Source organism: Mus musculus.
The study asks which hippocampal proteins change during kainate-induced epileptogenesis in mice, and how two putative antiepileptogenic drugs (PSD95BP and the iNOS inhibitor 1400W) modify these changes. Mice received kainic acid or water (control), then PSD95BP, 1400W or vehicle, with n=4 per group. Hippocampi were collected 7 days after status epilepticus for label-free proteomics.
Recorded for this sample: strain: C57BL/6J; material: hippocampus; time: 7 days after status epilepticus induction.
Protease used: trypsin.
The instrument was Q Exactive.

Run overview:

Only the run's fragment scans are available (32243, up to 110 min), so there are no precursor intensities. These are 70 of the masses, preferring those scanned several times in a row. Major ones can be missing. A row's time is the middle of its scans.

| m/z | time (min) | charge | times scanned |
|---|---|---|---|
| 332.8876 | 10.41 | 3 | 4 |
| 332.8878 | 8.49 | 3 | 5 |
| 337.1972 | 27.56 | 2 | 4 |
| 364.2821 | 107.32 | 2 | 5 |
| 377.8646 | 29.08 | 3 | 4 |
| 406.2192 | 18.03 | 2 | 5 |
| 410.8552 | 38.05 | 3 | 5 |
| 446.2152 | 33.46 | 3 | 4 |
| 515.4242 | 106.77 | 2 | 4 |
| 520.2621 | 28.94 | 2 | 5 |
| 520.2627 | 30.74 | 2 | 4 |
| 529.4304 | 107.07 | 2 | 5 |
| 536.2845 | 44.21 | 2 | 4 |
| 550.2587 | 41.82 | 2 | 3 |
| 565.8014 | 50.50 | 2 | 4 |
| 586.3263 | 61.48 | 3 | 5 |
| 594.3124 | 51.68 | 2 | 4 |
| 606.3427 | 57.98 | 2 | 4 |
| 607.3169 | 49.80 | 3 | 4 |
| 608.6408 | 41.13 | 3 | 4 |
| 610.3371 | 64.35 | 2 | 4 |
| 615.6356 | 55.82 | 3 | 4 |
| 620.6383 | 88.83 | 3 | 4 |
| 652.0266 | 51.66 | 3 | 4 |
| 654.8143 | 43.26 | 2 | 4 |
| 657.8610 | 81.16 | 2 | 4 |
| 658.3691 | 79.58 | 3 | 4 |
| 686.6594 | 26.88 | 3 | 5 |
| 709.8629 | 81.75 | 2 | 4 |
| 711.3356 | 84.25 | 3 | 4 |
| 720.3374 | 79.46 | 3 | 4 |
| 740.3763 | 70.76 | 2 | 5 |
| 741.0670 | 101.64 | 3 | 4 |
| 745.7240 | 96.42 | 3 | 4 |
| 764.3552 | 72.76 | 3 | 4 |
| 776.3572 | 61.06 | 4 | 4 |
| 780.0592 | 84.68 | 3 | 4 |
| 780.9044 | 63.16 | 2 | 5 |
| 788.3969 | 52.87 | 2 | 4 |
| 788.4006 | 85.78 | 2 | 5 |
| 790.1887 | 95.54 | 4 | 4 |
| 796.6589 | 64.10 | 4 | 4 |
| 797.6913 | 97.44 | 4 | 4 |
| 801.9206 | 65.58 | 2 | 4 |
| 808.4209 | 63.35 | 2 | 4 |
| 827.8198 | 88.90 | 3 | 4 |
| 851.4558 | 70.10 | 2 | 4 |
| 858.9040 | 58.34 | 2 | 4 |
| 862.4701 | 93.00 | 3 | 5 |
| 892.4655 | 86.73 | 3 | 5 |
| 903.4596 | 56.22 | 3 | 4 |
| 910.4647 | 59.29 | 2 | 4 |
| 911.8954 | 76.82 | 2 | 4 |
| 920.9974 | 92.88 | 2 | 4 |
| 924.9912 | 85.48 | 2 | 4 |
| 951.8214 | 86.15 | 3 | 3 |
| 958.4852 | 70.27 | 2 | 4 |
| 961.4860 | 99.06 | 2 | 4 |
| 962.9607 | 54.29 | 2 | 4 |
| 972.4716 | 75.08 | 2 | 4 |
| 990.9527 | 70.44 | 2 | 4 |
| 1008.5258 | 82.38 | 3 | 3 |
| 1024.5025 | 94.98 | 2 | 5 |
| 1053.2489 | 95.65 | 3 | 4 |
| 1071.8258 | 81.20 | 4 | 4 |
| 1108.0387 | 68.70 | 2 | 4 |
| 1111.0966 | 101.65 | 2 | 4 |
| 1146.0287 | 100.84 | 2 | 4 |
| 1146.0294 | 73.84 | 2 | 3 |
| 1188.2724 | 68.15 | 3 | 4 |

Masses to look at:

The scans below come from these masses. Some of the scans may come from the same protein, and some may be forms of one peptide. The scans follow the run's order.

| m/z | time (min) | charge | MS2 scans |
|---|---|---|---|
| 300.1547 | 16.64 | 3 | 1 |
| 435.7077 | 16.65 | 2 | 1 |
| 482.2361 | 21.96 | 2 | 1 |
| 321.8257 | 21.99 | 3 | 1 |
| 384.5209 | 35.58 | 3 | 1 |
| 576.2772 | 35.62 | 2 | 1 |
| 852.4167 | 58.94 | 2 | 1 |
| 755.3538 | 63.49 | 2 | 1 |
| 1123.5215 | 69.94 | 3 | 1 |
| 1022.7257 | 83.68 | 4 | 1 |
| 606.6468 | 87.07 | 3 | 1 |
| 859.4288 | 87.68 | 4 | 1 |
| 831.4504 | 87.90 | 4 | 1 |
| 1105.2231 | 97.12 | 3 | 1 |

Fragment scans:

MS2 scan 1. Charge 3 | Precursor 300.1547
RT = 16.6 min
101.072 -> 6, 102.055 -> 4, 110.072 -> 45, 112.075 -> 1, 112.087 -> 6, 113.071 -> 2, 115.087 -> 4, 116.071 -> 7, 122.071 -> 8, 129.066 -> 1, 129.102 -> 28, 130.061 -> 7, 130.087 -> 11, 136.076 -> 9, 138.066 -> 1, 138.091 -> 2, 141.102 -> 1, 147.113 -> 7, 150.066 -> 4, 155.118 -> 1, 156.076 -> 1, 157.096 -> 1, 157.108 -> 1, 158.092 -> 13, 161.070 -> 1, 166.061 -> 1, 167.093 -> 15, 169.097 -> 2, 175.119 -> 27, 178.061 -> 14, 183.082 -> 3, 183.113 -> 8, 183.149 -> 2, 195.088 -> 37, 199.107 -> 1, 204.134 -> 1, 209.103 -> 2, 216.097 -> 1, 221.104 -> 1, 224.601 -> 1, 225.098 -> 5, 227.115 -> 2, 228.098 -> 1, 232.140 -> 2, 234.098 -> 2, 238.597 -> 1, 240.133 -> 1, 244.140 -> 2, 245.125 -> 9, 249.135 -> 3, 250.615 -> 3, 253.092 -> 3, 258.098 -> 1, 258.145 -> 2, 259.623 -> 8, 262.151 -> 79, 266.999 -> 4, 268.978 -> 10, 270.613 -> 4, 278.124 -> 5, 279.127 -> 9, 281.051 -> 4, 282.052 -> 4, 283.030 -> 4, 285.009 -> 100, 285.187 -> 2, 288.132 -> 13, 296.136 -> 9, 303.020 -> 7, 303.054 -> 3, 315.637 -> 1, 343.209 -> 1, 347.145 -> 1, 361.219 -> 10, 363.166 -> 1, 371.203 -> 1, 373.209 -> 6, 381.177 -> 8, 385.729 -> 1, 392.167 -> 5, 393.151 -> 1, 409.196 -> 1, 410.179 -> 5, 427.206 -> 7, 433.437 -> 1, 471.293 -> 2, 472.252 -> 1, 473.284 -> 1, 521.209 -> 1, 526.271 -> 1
Ranking:
1. GHTNQVSR - 99%
From: WD repeat-containing protein 1 (Wdr1, O88342)
Ion assignments:
101.072  Q immonium
110.072  H immonium
112.087  R-NH3 immonium
157.108  y1-H2O
158.092  y1-NH3
167.093  a2
175.119  y1
195.088  b2
216.097  int. TN
244.140  y2-H2O
245.125  y2-NH3
262.151  y2
278.124  b3-H2O
296.136  b3
343.209  y3-H2O
361.219  y3
392.167  b4-H2O
393.151  b4-NH3
410.179  b4
472.252  y4-NH3
521.209  b5-NH3

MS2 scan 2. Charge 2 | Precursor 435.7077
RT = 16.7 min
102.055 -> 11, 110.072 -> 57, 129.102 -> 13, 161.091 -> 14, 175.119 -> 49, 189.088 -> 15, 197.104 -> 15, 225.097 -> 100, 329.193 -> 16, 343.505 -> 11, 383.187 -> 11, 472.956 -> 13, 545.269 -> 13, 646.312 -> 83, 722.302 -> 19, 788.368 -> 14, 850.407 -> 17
Ranking:
1. SHTSEGPR - 98%
From: Protein NDRG1 (Ndrg1, Q62433)
Ion assignments:
102.055  E immonium
110.072  H immonium
161.091  int. TS-CO
175.119  y1
189.088  int. TS
197.104  a2
225.097  b2
329.193  y3
383.187  y7-H2O^2+
545.269  y5
646.312  y6

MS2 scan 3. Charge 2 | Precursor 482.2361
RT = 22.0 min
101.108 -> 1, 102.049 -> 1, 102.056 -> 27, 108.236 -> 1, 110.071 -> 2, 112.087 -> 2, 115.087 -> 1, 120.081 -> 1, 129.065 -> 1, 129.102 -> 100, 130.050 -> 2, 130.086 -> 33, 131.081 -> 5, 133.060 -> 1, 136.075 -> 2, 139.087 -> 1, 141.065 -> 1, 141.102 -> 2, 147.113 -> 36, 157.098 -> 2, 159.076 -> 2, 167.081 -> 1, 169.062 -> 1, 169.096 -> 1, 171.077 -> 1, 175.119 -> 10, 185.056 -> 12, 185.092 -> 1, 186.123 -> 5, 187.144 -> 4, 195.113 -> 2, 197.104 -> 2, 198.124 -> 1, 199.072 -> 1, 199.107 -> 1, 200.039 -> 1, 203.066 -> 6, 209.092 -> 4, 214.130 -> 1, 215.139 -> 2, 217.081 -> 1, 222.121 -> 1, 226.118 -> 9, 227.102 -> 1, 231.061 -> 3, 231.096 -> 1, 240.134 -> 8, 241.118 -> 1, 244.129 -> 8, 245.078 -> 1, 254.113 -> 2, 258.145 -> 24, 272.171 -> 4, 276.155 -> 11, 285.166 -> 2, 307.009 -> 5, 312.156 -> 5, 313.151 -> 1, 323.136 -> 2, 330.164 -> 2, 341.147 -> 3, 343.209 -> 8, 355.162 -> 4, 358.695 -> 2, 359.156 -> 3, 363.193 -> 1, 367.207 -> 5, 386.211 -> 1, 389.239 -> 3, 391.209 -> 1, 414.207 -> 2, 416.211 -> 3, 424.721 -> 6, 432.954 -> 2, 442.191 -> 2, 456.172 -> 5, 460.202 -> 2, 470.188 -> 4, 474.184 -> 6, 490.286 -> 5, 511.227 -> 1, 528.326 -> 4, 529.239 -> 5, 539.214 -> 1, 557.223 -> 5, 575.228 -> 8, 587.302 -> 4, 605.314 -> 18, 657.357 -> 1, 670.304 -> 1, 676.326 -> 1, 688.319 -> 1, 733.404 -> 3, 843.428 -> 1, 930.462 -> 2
Ranking:
1. DDKDTIEK - 99%
From: Ras-related C3 botulinum toxin substrate 1 (Rac1, P63001) (or a close relative)
Ion assignments:
101.108  K immonium
102.056  E immonium
129.102  y1-H2O
130.086  y1-NH3
147.113  y1
203.066  a2
231.061  b2
258.145  y2-H2O
276.155  y2
312.156  int. DTI-H2O
330.164  int. DTI
341.147  b3-H2O
358.695  y6-NH3^2+
359.156  b3
367.207  y6^2+
389.239  y3
416.211  y7-NH3^2+
424.721  y7^2+
456.172  b4-H2O
460.202  int. DKDT
474.184  b4
490.286  y4
557.223  b5-H2O
575.228  b5
587.302  y5-H2O
605.314  y5
670.304  b6-H2O
688.319  b6
733.404  y6

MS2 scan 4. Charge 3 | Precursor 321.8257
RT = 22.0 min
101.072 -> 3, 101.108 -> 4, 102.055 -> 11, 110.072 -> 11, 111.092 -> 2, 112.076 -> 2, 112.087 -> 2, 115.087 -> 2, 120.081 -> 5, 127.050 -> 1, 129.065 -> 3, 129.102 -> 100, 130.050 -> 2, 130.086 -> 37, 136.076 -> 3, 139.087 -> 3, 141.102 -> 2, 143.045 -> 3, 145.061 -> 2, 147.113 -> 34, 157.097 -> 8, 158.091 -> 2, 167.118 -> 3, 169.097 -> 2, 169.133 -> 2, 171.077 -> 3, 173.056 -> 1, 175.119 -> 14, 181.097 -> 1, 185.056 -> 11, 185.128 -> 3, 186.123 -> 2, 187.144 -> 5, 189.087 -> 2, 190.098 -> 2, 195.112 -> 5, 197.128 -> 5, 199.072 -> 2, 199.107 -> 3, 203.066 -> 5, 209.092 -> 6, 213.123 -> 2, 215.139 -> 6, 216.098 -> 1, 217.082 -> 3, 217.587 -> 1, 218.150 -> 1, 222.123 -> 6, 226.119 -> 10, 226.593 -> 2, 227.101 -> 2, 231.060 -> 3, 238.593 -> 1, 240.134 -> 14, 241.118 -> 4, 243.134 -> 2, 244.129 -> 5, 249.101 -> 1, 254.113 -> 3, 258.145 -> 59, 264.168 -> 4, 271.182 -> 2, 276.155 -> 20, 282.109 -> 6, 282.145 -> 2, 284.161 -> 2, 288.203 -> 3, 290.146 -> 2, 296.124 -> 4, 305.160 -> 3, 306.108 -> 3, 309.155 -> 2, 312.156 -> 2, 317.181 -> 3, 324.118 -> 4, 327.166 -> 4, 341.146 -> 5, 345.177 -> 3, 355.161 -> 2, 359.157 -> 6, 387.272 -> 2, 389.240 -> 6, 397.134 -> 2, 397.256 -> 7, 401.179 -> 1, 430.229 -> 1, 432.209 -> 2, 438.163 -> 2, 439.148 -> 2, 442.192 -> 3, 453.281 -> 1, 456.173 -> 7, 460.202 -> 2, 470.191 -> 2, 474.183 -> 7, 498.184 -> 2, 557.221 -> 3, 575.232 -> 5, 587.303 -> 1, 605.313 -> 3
The same neutral mass as scan 3, in a different charge state and at about the same time. The peaks in common include that scan's b2, b3, b4, b5, y1, y2, y3 and y5.
Ranking:
1. DDKDTIEK - 99%
From: Ras-related C3 botulinum toxin substrate 1 (Rac1, P63001) (or a close relative)
Ion assignments:
101.108  K immonium
102.055  E immonium
129.102  y1-H2O
130.086  y1-NH3
147.113  y1
171.077  b3-H2O^2+
203.066  a2
231.060  b2
258.145  y2-H2O
276.155  y2
327.166  int. KDT-H2O
341.146  b3-H2O
345.177  int. KDT
359.157  b3
389.240  y3
456.173  b4-H2O
460.202  int. DKDT
474.183  b4
557.221  b5-H2O
575.232  b5
587.303  y5-H2O
605.313  y5

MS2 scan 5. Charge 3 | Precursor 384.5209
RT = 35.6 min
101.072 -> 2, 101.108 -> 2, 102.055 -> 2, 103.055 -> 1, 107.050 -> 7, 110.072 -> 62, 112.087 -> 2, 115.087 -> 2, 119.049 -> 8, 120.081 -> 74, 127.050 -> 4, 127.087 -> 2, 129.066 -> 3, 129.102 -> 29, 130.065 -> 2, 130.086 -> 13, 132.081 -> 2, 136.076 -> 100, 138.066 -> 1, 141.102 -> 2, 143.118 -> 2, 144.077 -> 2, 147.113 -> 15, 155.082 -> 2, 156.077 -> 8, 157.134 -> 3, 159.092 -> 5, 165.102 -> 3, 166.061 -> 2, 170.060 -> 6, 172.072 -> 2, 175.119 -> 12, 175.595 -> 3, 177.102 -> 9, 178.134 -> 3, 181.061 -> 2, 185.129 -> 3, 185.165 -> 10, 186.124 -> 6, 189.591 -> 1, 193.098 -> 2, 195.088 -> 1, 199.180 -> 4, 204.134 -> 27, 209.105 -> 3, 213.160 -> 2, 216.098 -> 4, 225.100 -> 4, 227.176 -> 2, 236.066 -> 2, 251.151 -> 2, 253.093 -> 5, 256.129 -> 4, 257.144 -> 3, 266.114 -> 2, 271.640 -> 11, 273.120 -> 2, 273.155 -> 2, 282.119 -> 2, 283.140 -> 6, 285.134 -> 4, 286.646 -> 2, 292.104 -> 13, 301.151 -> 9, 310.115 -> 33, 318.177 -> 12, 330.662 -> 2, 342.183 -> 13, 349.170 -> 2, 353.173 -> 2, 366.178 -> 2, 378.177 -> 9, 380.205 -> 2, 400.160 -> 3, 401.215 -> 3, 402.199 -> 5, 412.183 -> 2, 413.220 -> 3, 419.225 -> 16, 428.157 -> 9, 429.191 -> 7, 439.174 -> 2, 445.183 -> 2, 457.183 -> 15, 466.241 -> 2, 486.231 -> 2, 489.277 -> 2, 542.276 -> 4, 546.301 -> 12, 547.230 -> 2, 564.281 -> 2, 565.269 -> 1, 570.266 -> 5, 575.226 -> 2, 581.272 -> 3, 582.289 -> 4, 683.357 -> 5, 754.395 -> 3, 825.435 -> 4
Ranking:
1. GDHFLYTNGK - 99%
From: WD repeat-containing protein 1 (Wdr1, O88342)
Ion assignments:
101.108  K immonium
110.072  H immonium
120.081  F immonium
129.102  y1-H2O
130.086  y1-NH3
136.076  Y immonium
144.077  int. NG-CO
147.113  y1
172.072  int. NG
186.124  y2-H2O
204.134  y2
216.098  int. TN
225.100  int. DH-CO
253.093  int. DH
273.120  int. TNG
282.119  a3
285.134  int. HF
292.104  b3-H2O
301.151  y3-NH3
310.115  b3
318.177  y3
400.160  int. DHF
401.215  y4-H2O
402.199  y4-NH3
419.225  y4
429.191  a4
439.174  b4-H2O
457.183  b4
542.276  a5
564.281  y5-H2O
570.266  b5
582.289  y5
Probably mixed in: VLIAAHGNSLR, charge 3, m/z 384.23; its peaks: y1 175.119, b2 213.160, y4 489.277, y5 546.301, y6 683.357, y7 754.395, y8 825.435

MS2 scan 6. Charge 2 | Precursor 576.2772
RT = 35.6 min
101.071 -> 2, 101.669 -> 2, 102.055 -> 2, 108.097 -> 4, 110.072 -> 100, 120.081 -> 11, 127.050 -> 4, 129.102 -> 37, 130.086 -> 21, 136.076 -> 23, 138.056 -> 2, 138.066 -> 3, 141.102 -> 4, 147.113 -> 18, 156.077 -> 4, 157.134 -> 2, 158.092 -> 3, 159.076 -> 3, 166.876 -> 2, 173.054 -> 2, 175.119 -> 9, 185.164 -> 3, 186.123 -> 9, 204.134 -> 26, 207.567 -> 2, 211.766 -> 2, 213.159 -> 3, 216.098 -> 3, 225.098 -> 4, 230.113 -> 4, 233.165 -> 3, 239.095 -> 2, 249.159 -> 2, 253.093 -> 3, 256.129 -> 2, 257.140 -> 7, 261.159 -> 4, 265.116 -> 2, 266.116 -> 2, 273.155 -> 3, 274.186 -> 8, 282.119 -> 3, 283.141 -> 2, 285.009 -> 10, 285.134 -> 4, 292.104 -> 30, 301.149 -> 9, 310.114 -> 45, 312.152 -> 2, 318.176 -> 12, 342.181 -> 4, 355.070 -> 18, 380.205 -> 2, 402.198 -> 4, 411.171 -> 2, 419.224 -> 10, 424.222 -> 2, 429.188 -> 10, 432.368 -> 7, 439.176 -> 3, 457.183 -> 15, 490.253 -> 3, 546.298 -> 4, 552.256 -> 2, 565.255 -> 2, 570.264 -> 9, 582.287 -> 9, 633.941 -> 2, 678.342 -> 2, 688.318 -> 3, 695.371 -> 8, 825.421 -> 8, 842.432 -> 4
The same neutral mass as scan 5, in a different charge state and at about the same time. Recurring here: that scan's b3, b4, b5, y1, y2, y3, y4 and y5.
Ranking:
1. GDHFLYTNGK - 99%
From: WD repeat-containing protein 1 (Wdr1, O88342)
Ion assignments:
110.072  H immonium
120.081  F immonium
129.102  y1-H2O
130.086  y1-NH3
136.076  Y immonium
147.113  y1
173.054  b2
186.123  y2-H2O
204.134  y2
216.098  int. TN
225.098  int. DH-CO
233.165  int. FL-CO
253.093  int. DH
257.140  int. HF-CO
261.159  int. FL
265.116  int. YT
282.119  a3
285.134  int. HF
292.104  b3-H2O
301.149  y3-NH3
310.114  b3
318.176  y3
402.198  y4-NH3
419.224  y4
424.222  int. FLY
429.188  a4
439.176  b4-H2O
457.183  b4
490.253  y8^2+
552.256  b5-H2O
565.255  y5-NH3
570.264  b5
582.287  y5
678.342  y6-NH3
695.371  y6
842.432  y7

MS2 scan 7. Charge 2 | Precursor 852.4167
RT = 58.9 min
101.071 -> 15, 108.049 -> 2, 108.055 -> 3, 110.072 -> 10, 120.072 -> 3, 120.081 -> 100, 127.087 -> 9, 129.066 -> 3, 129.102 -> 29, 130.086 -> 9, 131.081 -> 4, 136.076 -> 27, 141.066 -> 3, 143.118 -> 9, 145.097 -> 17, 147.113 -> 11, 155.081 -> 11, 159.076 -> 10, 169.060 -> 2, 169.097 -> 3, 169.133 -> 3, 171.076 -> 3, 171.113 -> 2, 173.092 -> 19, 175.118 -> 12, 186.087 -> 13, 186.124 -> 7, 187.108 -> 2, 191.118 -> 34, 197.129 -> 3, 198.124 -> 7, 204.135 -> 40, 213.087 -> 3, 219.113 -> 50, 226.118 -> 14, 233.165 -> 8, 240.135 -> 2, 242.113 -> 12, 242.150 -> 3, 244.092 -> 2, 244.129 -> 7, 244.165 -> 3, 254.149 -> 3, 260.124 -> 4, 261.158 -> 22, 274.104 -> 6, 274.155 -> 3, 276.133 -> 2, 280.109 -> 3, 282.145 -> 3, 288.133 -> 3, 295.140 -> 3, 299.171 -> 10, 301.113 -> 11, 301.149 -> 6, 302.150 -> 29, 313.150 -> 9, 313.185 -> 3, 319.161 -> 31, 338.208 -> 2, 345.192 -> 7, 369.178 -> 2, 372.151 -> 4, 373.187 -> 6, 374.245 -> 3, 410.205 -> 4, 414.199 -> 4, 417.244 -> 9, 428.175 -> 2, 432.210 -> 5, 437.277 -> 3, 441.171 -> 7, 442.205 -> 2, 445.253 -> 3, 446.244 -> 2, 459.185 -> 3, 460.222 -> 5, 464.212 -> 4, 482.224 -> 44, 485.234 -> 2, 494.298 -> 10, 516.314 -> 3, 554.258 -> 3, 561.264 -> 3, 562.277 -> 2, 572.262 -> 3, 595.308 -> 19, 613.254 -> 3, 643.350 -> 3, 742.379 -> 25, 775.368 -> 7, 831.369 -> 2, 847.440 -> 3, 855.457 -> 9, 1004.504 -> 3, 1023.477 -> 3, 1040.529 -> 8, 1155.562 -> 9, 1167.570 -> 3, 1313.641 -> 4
Ranking:
1. FATASADGQIFIYDGK - 99%
From: WD repeat-containing protein 1 (Wdr1, O88342)
Ion assignments:
101.071  Q immonium
120.081  F immonium
129.102  y1-H2O
130.086  y1-NH3
131.081  int. AS-CO
136.076  Y immonium
141.066  int. AS-H2O
145.097  int. AT-CO
147.113  y1
155.081  int. AT-H2O
159.076  int. AS
173.092  int. AT
186.087  int. GQ
186.124  y2-H2O
187.108  y2-NH3
191.118  a2
204.135  y2
219.113  b2
226.118  int. ATA-H2O
233.165  int. IF-CO
242.113  int. TAS-H2O
242.150  int. QI
244.092  int. ADG
244.129  int. ATA
260.124  int. TAS
261.158  int. IF
274.104  int. SAD
299.171  int. GQI
301.113  int. DGQ
301.149  y3-H2O
302.150  b3-H2O
319.161  y3
372.151  int. ADGQ
373.187  b4-H2O
374.245  int. IFI
414.199  int. DGQI
460.222  b5-H2O
464.212  y4-H2O
482.224  y4
595.308  y5
742.379  y6
831.369  b9-H2O
855.457  y7
1040.529  y9
1155.562  y10
1313.641  y12

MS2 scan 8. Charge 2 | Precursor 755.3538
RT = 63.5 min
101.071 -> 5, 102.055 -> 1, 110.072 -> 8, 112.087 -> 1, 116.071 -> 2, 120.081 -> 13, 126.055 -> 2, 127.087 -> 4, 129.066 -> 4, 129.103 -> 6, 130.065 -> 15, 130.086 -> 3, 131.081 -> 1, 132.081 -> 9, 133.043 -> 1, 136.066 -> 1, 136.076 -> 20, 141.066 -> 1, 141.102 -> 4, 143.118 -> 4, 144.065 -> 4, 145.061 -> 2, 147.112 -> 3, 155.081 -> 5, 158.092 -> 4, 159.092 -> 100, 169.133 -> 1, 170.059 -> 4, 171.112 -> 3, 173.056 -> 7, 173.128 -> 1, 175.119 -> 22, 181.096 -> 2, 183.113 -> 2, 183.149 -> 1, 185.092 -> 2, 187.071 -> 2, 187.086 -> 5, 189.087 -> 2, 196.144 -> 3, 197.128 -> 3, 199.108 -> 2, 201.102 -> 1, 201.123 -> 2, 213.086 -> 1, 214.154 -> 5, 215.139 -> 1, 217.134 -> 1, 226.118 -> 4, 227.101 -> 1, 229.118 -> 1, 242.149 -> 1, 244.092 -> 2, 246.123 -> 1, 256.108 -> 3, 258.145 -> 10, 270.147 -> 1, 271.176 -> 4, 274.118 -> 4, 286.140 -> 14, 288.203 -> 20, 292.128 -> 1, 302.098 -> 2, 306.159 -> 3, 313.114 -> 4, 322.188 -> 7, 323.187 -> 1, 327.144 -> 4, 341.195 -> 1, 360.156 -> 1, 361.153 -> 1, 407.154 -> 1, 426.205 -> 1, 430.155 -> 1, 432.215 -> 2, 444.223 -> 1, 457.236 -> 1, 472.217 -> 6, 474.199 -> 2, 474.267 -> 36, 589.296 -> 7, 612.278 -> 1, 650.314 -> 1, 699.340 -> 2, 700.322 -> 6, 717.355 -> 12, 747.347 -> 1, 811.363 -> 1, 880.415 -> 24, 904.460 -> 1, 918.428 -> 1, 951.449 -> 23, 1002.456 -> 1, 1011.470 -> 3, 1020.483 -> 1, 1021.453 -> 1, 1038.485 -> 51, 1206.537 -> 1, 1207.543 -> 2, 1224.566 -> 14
Ranking:
1. DGLWSAYQDGELR - 99%
From: Neuronal pentraxin receptor (Nptxr, Q99J85)
Ion assignments:
101.071  Q immonium
102.055  E immonium
112.087  R-NH3 immonium
136.076  Y immonium
143.118  int. GL-CO
145.061  a2
158.092  y1-NH3
159.092  W immonium
171.112  int. GL
173.056  b2
175.119  y1
187.071  int. GE
244.092  int. QD
246.123  int. WS-CO
256.108  int. WS-H2O
258.145  a3
271.176  y2-NH3
274.118  int. WS
286.140  b3
288.203  y2
292.128  int. YQ
302.098  int. DGE
407.154  int. YQD
430.155  int. QDGE
444.223  a4
457.236  y4-NH3
472.217  b4
474.267  y4
589.296  y5
612.278  b6-H2O
699.340  y6-H2O
700.322  y6-NH3
717.355  y6
880.415  y7
951.449  y8
1020.483  y9-H2O
1021.453  y9-NH3
1038.485  y9
1207.543  y10-NH3
1224.566  y10

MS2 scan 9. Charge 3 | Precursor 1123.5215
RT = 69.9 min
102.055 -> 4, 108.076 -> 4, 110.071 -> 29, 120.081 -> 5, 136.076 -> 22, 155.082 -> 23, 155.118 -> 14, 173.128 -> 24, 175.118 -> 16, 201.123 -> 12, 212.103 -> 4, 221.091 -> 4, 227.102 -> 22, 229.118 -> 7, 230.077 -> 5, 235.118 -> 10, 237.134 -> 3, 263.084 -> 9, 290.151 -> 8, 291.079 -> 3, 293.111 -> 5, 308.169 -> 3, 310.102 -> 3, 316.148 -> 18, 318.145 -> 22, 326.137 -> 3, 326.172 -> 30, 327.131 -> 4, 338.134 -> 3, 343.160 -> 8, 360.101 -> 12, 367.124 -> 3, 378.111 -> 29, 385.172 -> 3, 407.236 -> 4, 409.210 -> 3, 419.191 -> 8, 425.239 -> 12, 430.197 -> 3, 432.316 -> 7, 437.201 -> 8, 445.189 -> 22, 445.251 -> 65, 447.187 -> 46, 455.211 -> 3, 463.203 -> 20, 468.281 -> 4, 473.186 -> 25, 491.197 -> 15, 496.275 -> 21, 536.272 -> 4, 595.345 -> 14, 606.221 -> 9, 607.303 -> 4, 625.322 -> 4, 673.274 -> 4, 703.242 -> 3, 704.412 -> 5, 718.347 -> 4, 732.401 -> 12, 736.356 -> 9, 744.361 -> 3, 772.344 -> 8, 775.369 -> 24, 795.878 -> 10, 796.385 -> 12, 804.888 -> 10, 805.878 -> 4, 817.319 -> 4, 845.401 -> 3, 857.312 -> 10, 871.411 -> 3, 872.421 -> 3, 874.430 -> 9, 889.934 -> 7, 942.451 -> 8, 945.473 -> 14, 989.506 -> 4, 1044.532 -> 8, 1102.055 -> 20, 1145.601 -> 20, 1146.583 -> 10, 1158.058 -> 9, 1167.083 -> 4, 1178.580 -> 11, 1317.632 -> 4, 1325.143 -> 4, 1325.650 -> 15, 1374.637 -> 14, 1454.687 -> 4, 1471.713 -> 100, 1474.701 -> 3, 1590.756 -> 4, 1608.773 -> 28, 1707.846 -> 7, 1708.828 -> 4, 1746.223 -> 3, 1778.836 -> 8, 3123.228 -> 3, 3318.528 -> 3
Ranking:
1. C[+39.9949]FSIDNPGYEPEVVAVHPGGDTVAVGGTDGNVR - 75%
2. something unlisted - 25%
From: WD repeat-containing protein 1 (Wdr1, O88342), if the peptide is right
Ion assignments:
102.055  E immonium
110.071  H immonium
120.081  F immonium
136.076  Y immonium
155.082  int. PG
173.128  int. SI-CO
175.118  y1
201.123  int. SI
212.103  int. NP
221.091  int. GY
227.102  int. EP
229.118  int. ID
230.077  int. DN
235.118  int. HP
237.134  int. VH
263.084  a2
291.079  b2
293.111  int. YE
308.169  int. AVH
316.148  int. SID
318.145  int. PGY
326.172  int. PEV
327.131  int. DNP
343.160  int. IDN
360.101  b3-H2O
378.111  b3
407.236  int. VAVH
425.239  int. PEVV
445.251  y4
447.187  int. PGYE
455.211  int. EPEV
463.203  a4
473.186  b4-H2O
491.197  b4
496.275  int. PEVVA
595.345  int. PEVVAV
606.221  b5
703.242  b6-NH3
718.347  y7
736.356  y16^2+
775.369  y8
795.878  y17-H2O^2+
796.385  y17-NH3^2+
804.888  y17^2+
817.319  b7
857.312  b8-NH3
874.430  y9
889.934  y19^2+
945.473  y10
1044.532  y11
1102.055  y23^2+
1145.601  y12
1158.058  y24-NH3^2+
1317.632  y14
1325.143  y27^2+
1374.637  y15
1454.687  y16-NH3
1471.713  y16
1590.756  y17-H2O
1608.773  y17
1707.846  y18

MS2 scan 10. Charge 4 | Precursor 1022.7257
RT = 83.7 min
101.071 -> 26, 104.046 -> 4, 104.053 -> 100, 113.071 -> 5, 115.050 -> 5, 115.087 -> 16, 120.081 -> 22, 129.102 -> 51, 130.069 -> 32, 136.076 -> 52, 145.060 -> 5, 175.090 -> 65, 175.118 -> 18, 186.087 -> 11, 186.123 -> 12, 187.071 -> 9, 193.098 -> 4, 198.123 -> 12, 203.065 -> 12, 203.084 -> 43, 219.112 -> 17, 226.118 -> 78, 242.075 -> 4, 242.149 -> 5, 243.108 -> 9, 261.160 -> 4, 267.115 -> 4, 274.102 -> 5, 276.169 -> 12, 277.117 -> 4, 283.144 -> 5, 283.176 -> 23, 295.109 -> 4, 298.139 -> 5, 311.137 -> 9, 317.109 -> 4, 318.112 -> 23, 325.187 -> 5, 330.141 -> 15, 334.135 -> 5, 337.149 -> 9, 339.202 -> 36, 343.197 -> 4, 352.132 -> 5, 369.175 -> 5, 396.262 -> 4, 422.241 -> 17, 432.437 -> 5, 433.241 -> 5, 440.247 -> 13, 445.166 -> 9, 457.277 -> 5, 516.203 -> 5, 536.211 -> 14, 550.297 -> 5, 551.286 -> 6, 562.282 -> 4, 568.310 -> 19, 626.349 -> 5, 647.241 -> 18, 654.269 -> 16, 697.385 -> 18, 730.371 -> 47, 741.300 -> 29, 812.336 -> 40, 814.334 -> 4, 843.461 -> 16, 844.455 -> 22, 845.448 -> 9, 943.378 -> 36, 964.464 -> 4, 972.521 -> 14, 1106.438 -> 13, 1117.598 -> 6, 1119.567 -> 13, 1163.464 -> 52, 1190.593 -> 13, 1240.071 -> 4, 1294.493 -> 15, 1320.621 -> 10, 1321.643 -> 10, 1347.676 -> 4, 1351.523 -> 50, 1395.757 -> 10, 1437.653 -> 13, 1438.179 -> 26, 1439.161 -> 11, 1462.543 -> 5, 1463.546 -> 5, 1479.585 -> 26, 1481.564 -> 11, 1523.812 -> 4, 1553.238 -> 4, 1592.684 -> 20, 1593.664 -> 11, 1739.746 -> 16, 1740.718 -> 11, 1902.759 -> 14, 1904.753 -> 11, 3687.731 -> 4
Ranking:
1. MADSGGQPQLTQPGKLTEAFKYFLQGMGYMASSC[+57.0215]MTR - 99%
From: Protein NDRG2 (Ndrg2, Q9QYG0)
Ion assignments:
101.071  Q immonium
104.053  M immonium
115.050  int. GG
120.081  F immonium
136.076  Y immonium
145.060  int. SG
175.090  a2
175.118  y1
186.087  int. GQ
186.123  int. GK
187.071  int. AD
198.123  int. QP-CO
203.065  int. DS
203.084  b2
219.112  int. AF
226.118  int. QP
242.149  int. QL
243.108  int. GGQ
261.160  int. FL
267.115  int. YM-CO
274.102  int. ADS
276.169  y2
283.144  int. YF-CO
283.176  int. PGK
295.109  int. YM
311.137  int. YF
317.109  int. DSGG
318.112  b3
325.187  int. QLT-H2O
330.141  int. SGGQ
339.202  int. PQL
343.197  int. QLT
352.132  int. MGY
396.262  int. PGKL
440.247  int. PQLT
568.310  int. PQLTQ
626.349  int. PGKLTE
647.241  b7
654.269  y5
741.300  y6
812.336  y7
943.378  y8
1106.438  y9
1163.464  y10
1294.493  y11
1351.523  y12
1437.653  y25^2+
1462.543  y13-NH3
1463.546  y13-NH3 isotope
1479.585  y13
1592.684  y14
1739.746  y15

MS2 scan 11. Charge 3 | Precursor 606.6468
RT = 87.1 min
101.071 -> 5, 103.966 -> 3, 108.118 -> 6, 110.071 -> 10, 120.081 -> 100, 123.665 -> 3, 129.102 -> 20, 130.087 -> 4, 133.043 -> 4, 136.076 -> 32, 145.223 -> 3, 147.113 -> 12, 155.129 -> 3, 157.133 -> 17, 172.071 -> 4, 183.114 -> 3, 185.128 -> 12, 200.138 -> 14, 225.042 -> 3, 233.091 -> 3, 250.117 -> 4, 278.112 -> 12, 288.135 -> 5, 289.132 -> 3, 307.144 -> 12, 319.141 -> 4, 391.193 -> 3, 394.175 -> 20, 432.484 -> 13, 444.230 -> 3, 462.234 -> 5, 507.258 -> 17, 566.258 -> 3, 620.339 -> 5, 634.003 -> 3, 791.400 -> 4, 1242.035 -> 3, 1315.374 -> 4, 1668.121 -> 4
Ranking:
1. ALYNIFSAFGNILSC[+57.0215]K - 99%
From: a variant or close relative of Polyadenylate-binding protein 1 (Pabpc1, P29341)
Ion assignments:
120.081  F immonium
129.102  y1-H2O
130.087  y1-NH3
133.043  C(cam) immonium
136.076  Y immonium
147.113  y1
157.133  a2
172.071  int. GN
185.128  b2
250.117  int. YN-CO
278.112  int. YN
289.132  y2-H2O
307.144  y2
319.141  int. FGN
394.175  y3
444.230  b4-H2O
462.234  b4
507.258  y4
620.339  y5
791.400  y7

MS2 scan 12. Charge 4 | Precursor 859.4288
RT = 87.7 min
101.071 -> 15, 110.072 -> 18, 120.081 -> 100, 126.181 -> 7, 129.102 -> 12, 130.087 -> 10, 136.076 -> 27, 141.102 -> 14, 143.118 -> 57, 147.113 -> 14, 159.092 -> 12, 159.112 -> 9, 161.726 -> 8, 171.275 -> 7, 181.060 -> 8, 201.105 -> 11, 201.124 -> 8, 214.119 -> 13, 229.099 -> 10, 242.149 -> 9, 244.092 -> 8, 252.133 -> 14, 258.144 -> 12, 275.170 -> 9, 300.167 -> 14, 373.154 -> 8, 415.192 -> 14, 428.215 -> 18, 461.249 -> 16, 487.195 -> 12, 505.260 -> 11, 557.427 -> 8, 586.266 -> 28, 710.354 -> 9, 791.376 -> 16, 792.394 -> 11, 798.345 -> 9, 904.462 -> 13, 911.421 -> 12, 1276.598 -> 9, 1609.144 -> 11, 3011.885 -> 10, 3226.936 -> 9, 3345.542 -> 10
Ranking:
1. IWDVNVNSVVSTFPMGSNVLDQQLGC[+57.0215]LWQK - 60%
2. something unlisted - 40%
From: WD repeat-containing protein 1 (Wdr1, O88342), if the peptide is right
Ion assignments:
101.071  Q immonium
120.081  F immonium
129.102  y1-H2O
130.087  y1-NH3
147.113  y1
159.092  W immonium
258.144  y2-NH3
275.170  y2
300.167  b2
415.192  b3
461.249  y3
487.195  int. PMGSN
710.354  b6-NH3
791.376  y6
792.394  y13-H2O^2+
904.462  y7
911.421  b8-NH3

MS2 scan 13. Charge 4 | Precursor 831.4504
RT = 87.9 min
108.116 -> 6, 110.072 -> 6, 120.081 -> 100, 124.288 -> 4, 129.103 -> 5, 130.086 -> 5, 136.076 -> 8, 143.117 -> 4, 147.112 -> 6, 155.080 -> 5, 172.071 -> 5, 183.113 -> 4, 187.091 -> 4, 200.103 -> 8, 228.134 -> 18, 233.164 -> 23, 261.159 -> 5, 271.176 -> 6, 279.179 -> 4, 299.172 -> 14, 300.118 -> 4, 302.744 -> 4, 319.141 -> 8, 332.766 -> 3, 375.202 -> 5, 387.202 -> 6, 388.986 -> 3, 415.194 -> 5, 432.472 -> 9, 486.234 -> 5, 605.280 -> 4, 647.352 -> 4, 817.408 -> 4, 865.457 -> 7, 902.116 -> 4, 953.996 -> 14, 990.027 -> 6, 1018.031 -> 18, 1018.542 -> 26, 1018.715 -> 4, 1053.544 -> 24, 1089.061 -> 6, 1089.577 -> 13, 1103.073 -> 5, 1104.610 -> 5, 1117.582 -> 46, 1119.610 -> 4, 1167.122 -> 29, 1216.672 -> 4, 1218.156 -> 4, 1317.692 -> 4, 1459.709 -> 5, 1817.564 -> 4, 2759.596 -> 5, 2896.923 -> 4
Ranking:
1. FLNGFLAGAVVGAAGAGLTALQFFRRPDAESAK - 90%
From: Nuclease EXOG, mitochondrial (Exog, Q8C163)
Ion assignments:
120.081  F immonium
129.103  y1-H2O
130.086  y1-NH3
147.112  y1
172.071  int. NG
200.103  int. AGA
228.134  int. LN
233.164  a2
261.159  b2
299.172  int. AGAV
319.141  int. NGF
375.202  b3
415.194  b4-NH3
953.996  y17^2+
1018.031  y19^2+
1053.544  y20^2+
1089.061  y21^2+
1117.582  y22^2+
1167.122  y23^2+
1216.672  y24^2+

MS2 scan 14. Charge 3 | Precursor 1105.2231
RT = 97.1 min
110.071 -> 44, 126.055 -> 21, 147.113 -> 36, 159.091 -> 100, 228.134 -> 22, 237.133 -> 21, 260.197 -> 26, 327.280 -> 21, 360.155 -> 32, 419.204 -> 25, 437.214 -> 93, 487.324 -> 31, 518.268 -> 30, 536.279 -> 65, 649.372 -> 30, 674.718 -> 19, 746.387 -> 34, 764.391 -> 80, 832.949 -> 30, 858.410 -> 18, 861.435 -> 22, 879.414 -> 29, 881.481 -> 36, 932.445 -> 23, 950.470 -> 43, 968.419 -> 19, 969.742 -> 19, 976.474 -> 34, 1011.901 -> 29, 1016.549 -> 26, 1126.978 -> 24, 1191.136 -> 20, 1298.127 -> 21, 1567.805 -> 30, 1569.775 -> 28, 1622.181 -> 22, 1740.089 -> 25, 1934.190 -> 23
Ranking:
1. EGIHVLDWPFDDGAPPPNQIVDDWLNLLK - 90%
From: Protein tyrosine phosphatase type IVA 2 (Ptp4a2, O70274)
Ion assignments:
110.071  H immonium
147.113  y1
159.091  W immonium
228.134  int. LN
237.133  int. HV
260.197  y2
360.155  int. PFD
419.204  b4-H2O
437.214  b4
487.324  y4
518.268  b5-H2O
536.279  b5
649.372  b6
746.387  b7-H2O
764.391  b7
832.949  y14^2+
881.481  y15^2+
950.470  b8
1016.549  y8

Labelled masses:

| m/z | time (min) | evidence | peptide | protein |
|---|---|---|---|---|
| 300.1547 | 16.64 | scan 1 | GHTNQVSR | Wdr1 |
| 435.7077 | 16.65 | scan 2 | SHTSEGPR | Ndrg1 |
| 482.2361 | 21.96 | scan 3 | DDKDTIEK | Rac1 (or a close relative) |
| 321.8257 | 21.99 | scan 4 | DDKDTIEK | Rac1 (or a close relative) |
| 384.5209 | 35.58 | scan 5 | GDHFLYTNGK | Wdr1 |
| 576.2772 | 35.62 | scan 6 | GDHFLYTNGK | Wdr1 |
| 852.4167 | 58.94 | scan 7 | FATASADGQIFIYDGK | Wdr1 |
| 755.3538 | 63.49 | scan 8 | DGLWSAYQDGELR | Nptxr |
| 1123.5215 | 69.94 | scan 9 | C[+39.9949]FSIDNPGYEPEVVAVHPGGDTVAVGGTDGNVR (uncertain) | Wdr1, if the peptide is right |
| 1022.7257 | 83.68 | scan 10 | MADSGGQPQLTQPGKLTEAFKYFLQGMGYMASSC[+57.0215]MTR | Ndrg2 |
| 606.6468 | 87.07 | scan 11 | ALYNIFSAFGNILSC[+57.0215]K | a variant or close relative of Pabpc1 |
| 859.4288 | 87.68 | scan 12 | IWDVNVNSVVSTFPMGSNVLDQQLGC[+57.0215]LWQK (uncertain) | Wdr1, if the peptide is right |
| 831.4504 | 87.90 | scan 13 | FLNGFLAGAVVGAAGAGLTALQFFRRPDAESAK | Exog |
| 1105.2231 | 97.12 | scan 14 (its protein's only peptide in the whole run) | EGIHVLDWPFDDGAPPPNQIVDDWLNLLK | Ptp4a2 (rests on one peptide) |

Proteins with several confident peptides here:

- Scans 1, 5, 6 and 7: 3 peptides of WD repeat-containing protein 1 (Wdr1, O88342). These scans cover residues 29-38, 204-219 and 363-370 of its 606 residues. Scans 9 and 12 may belong here too.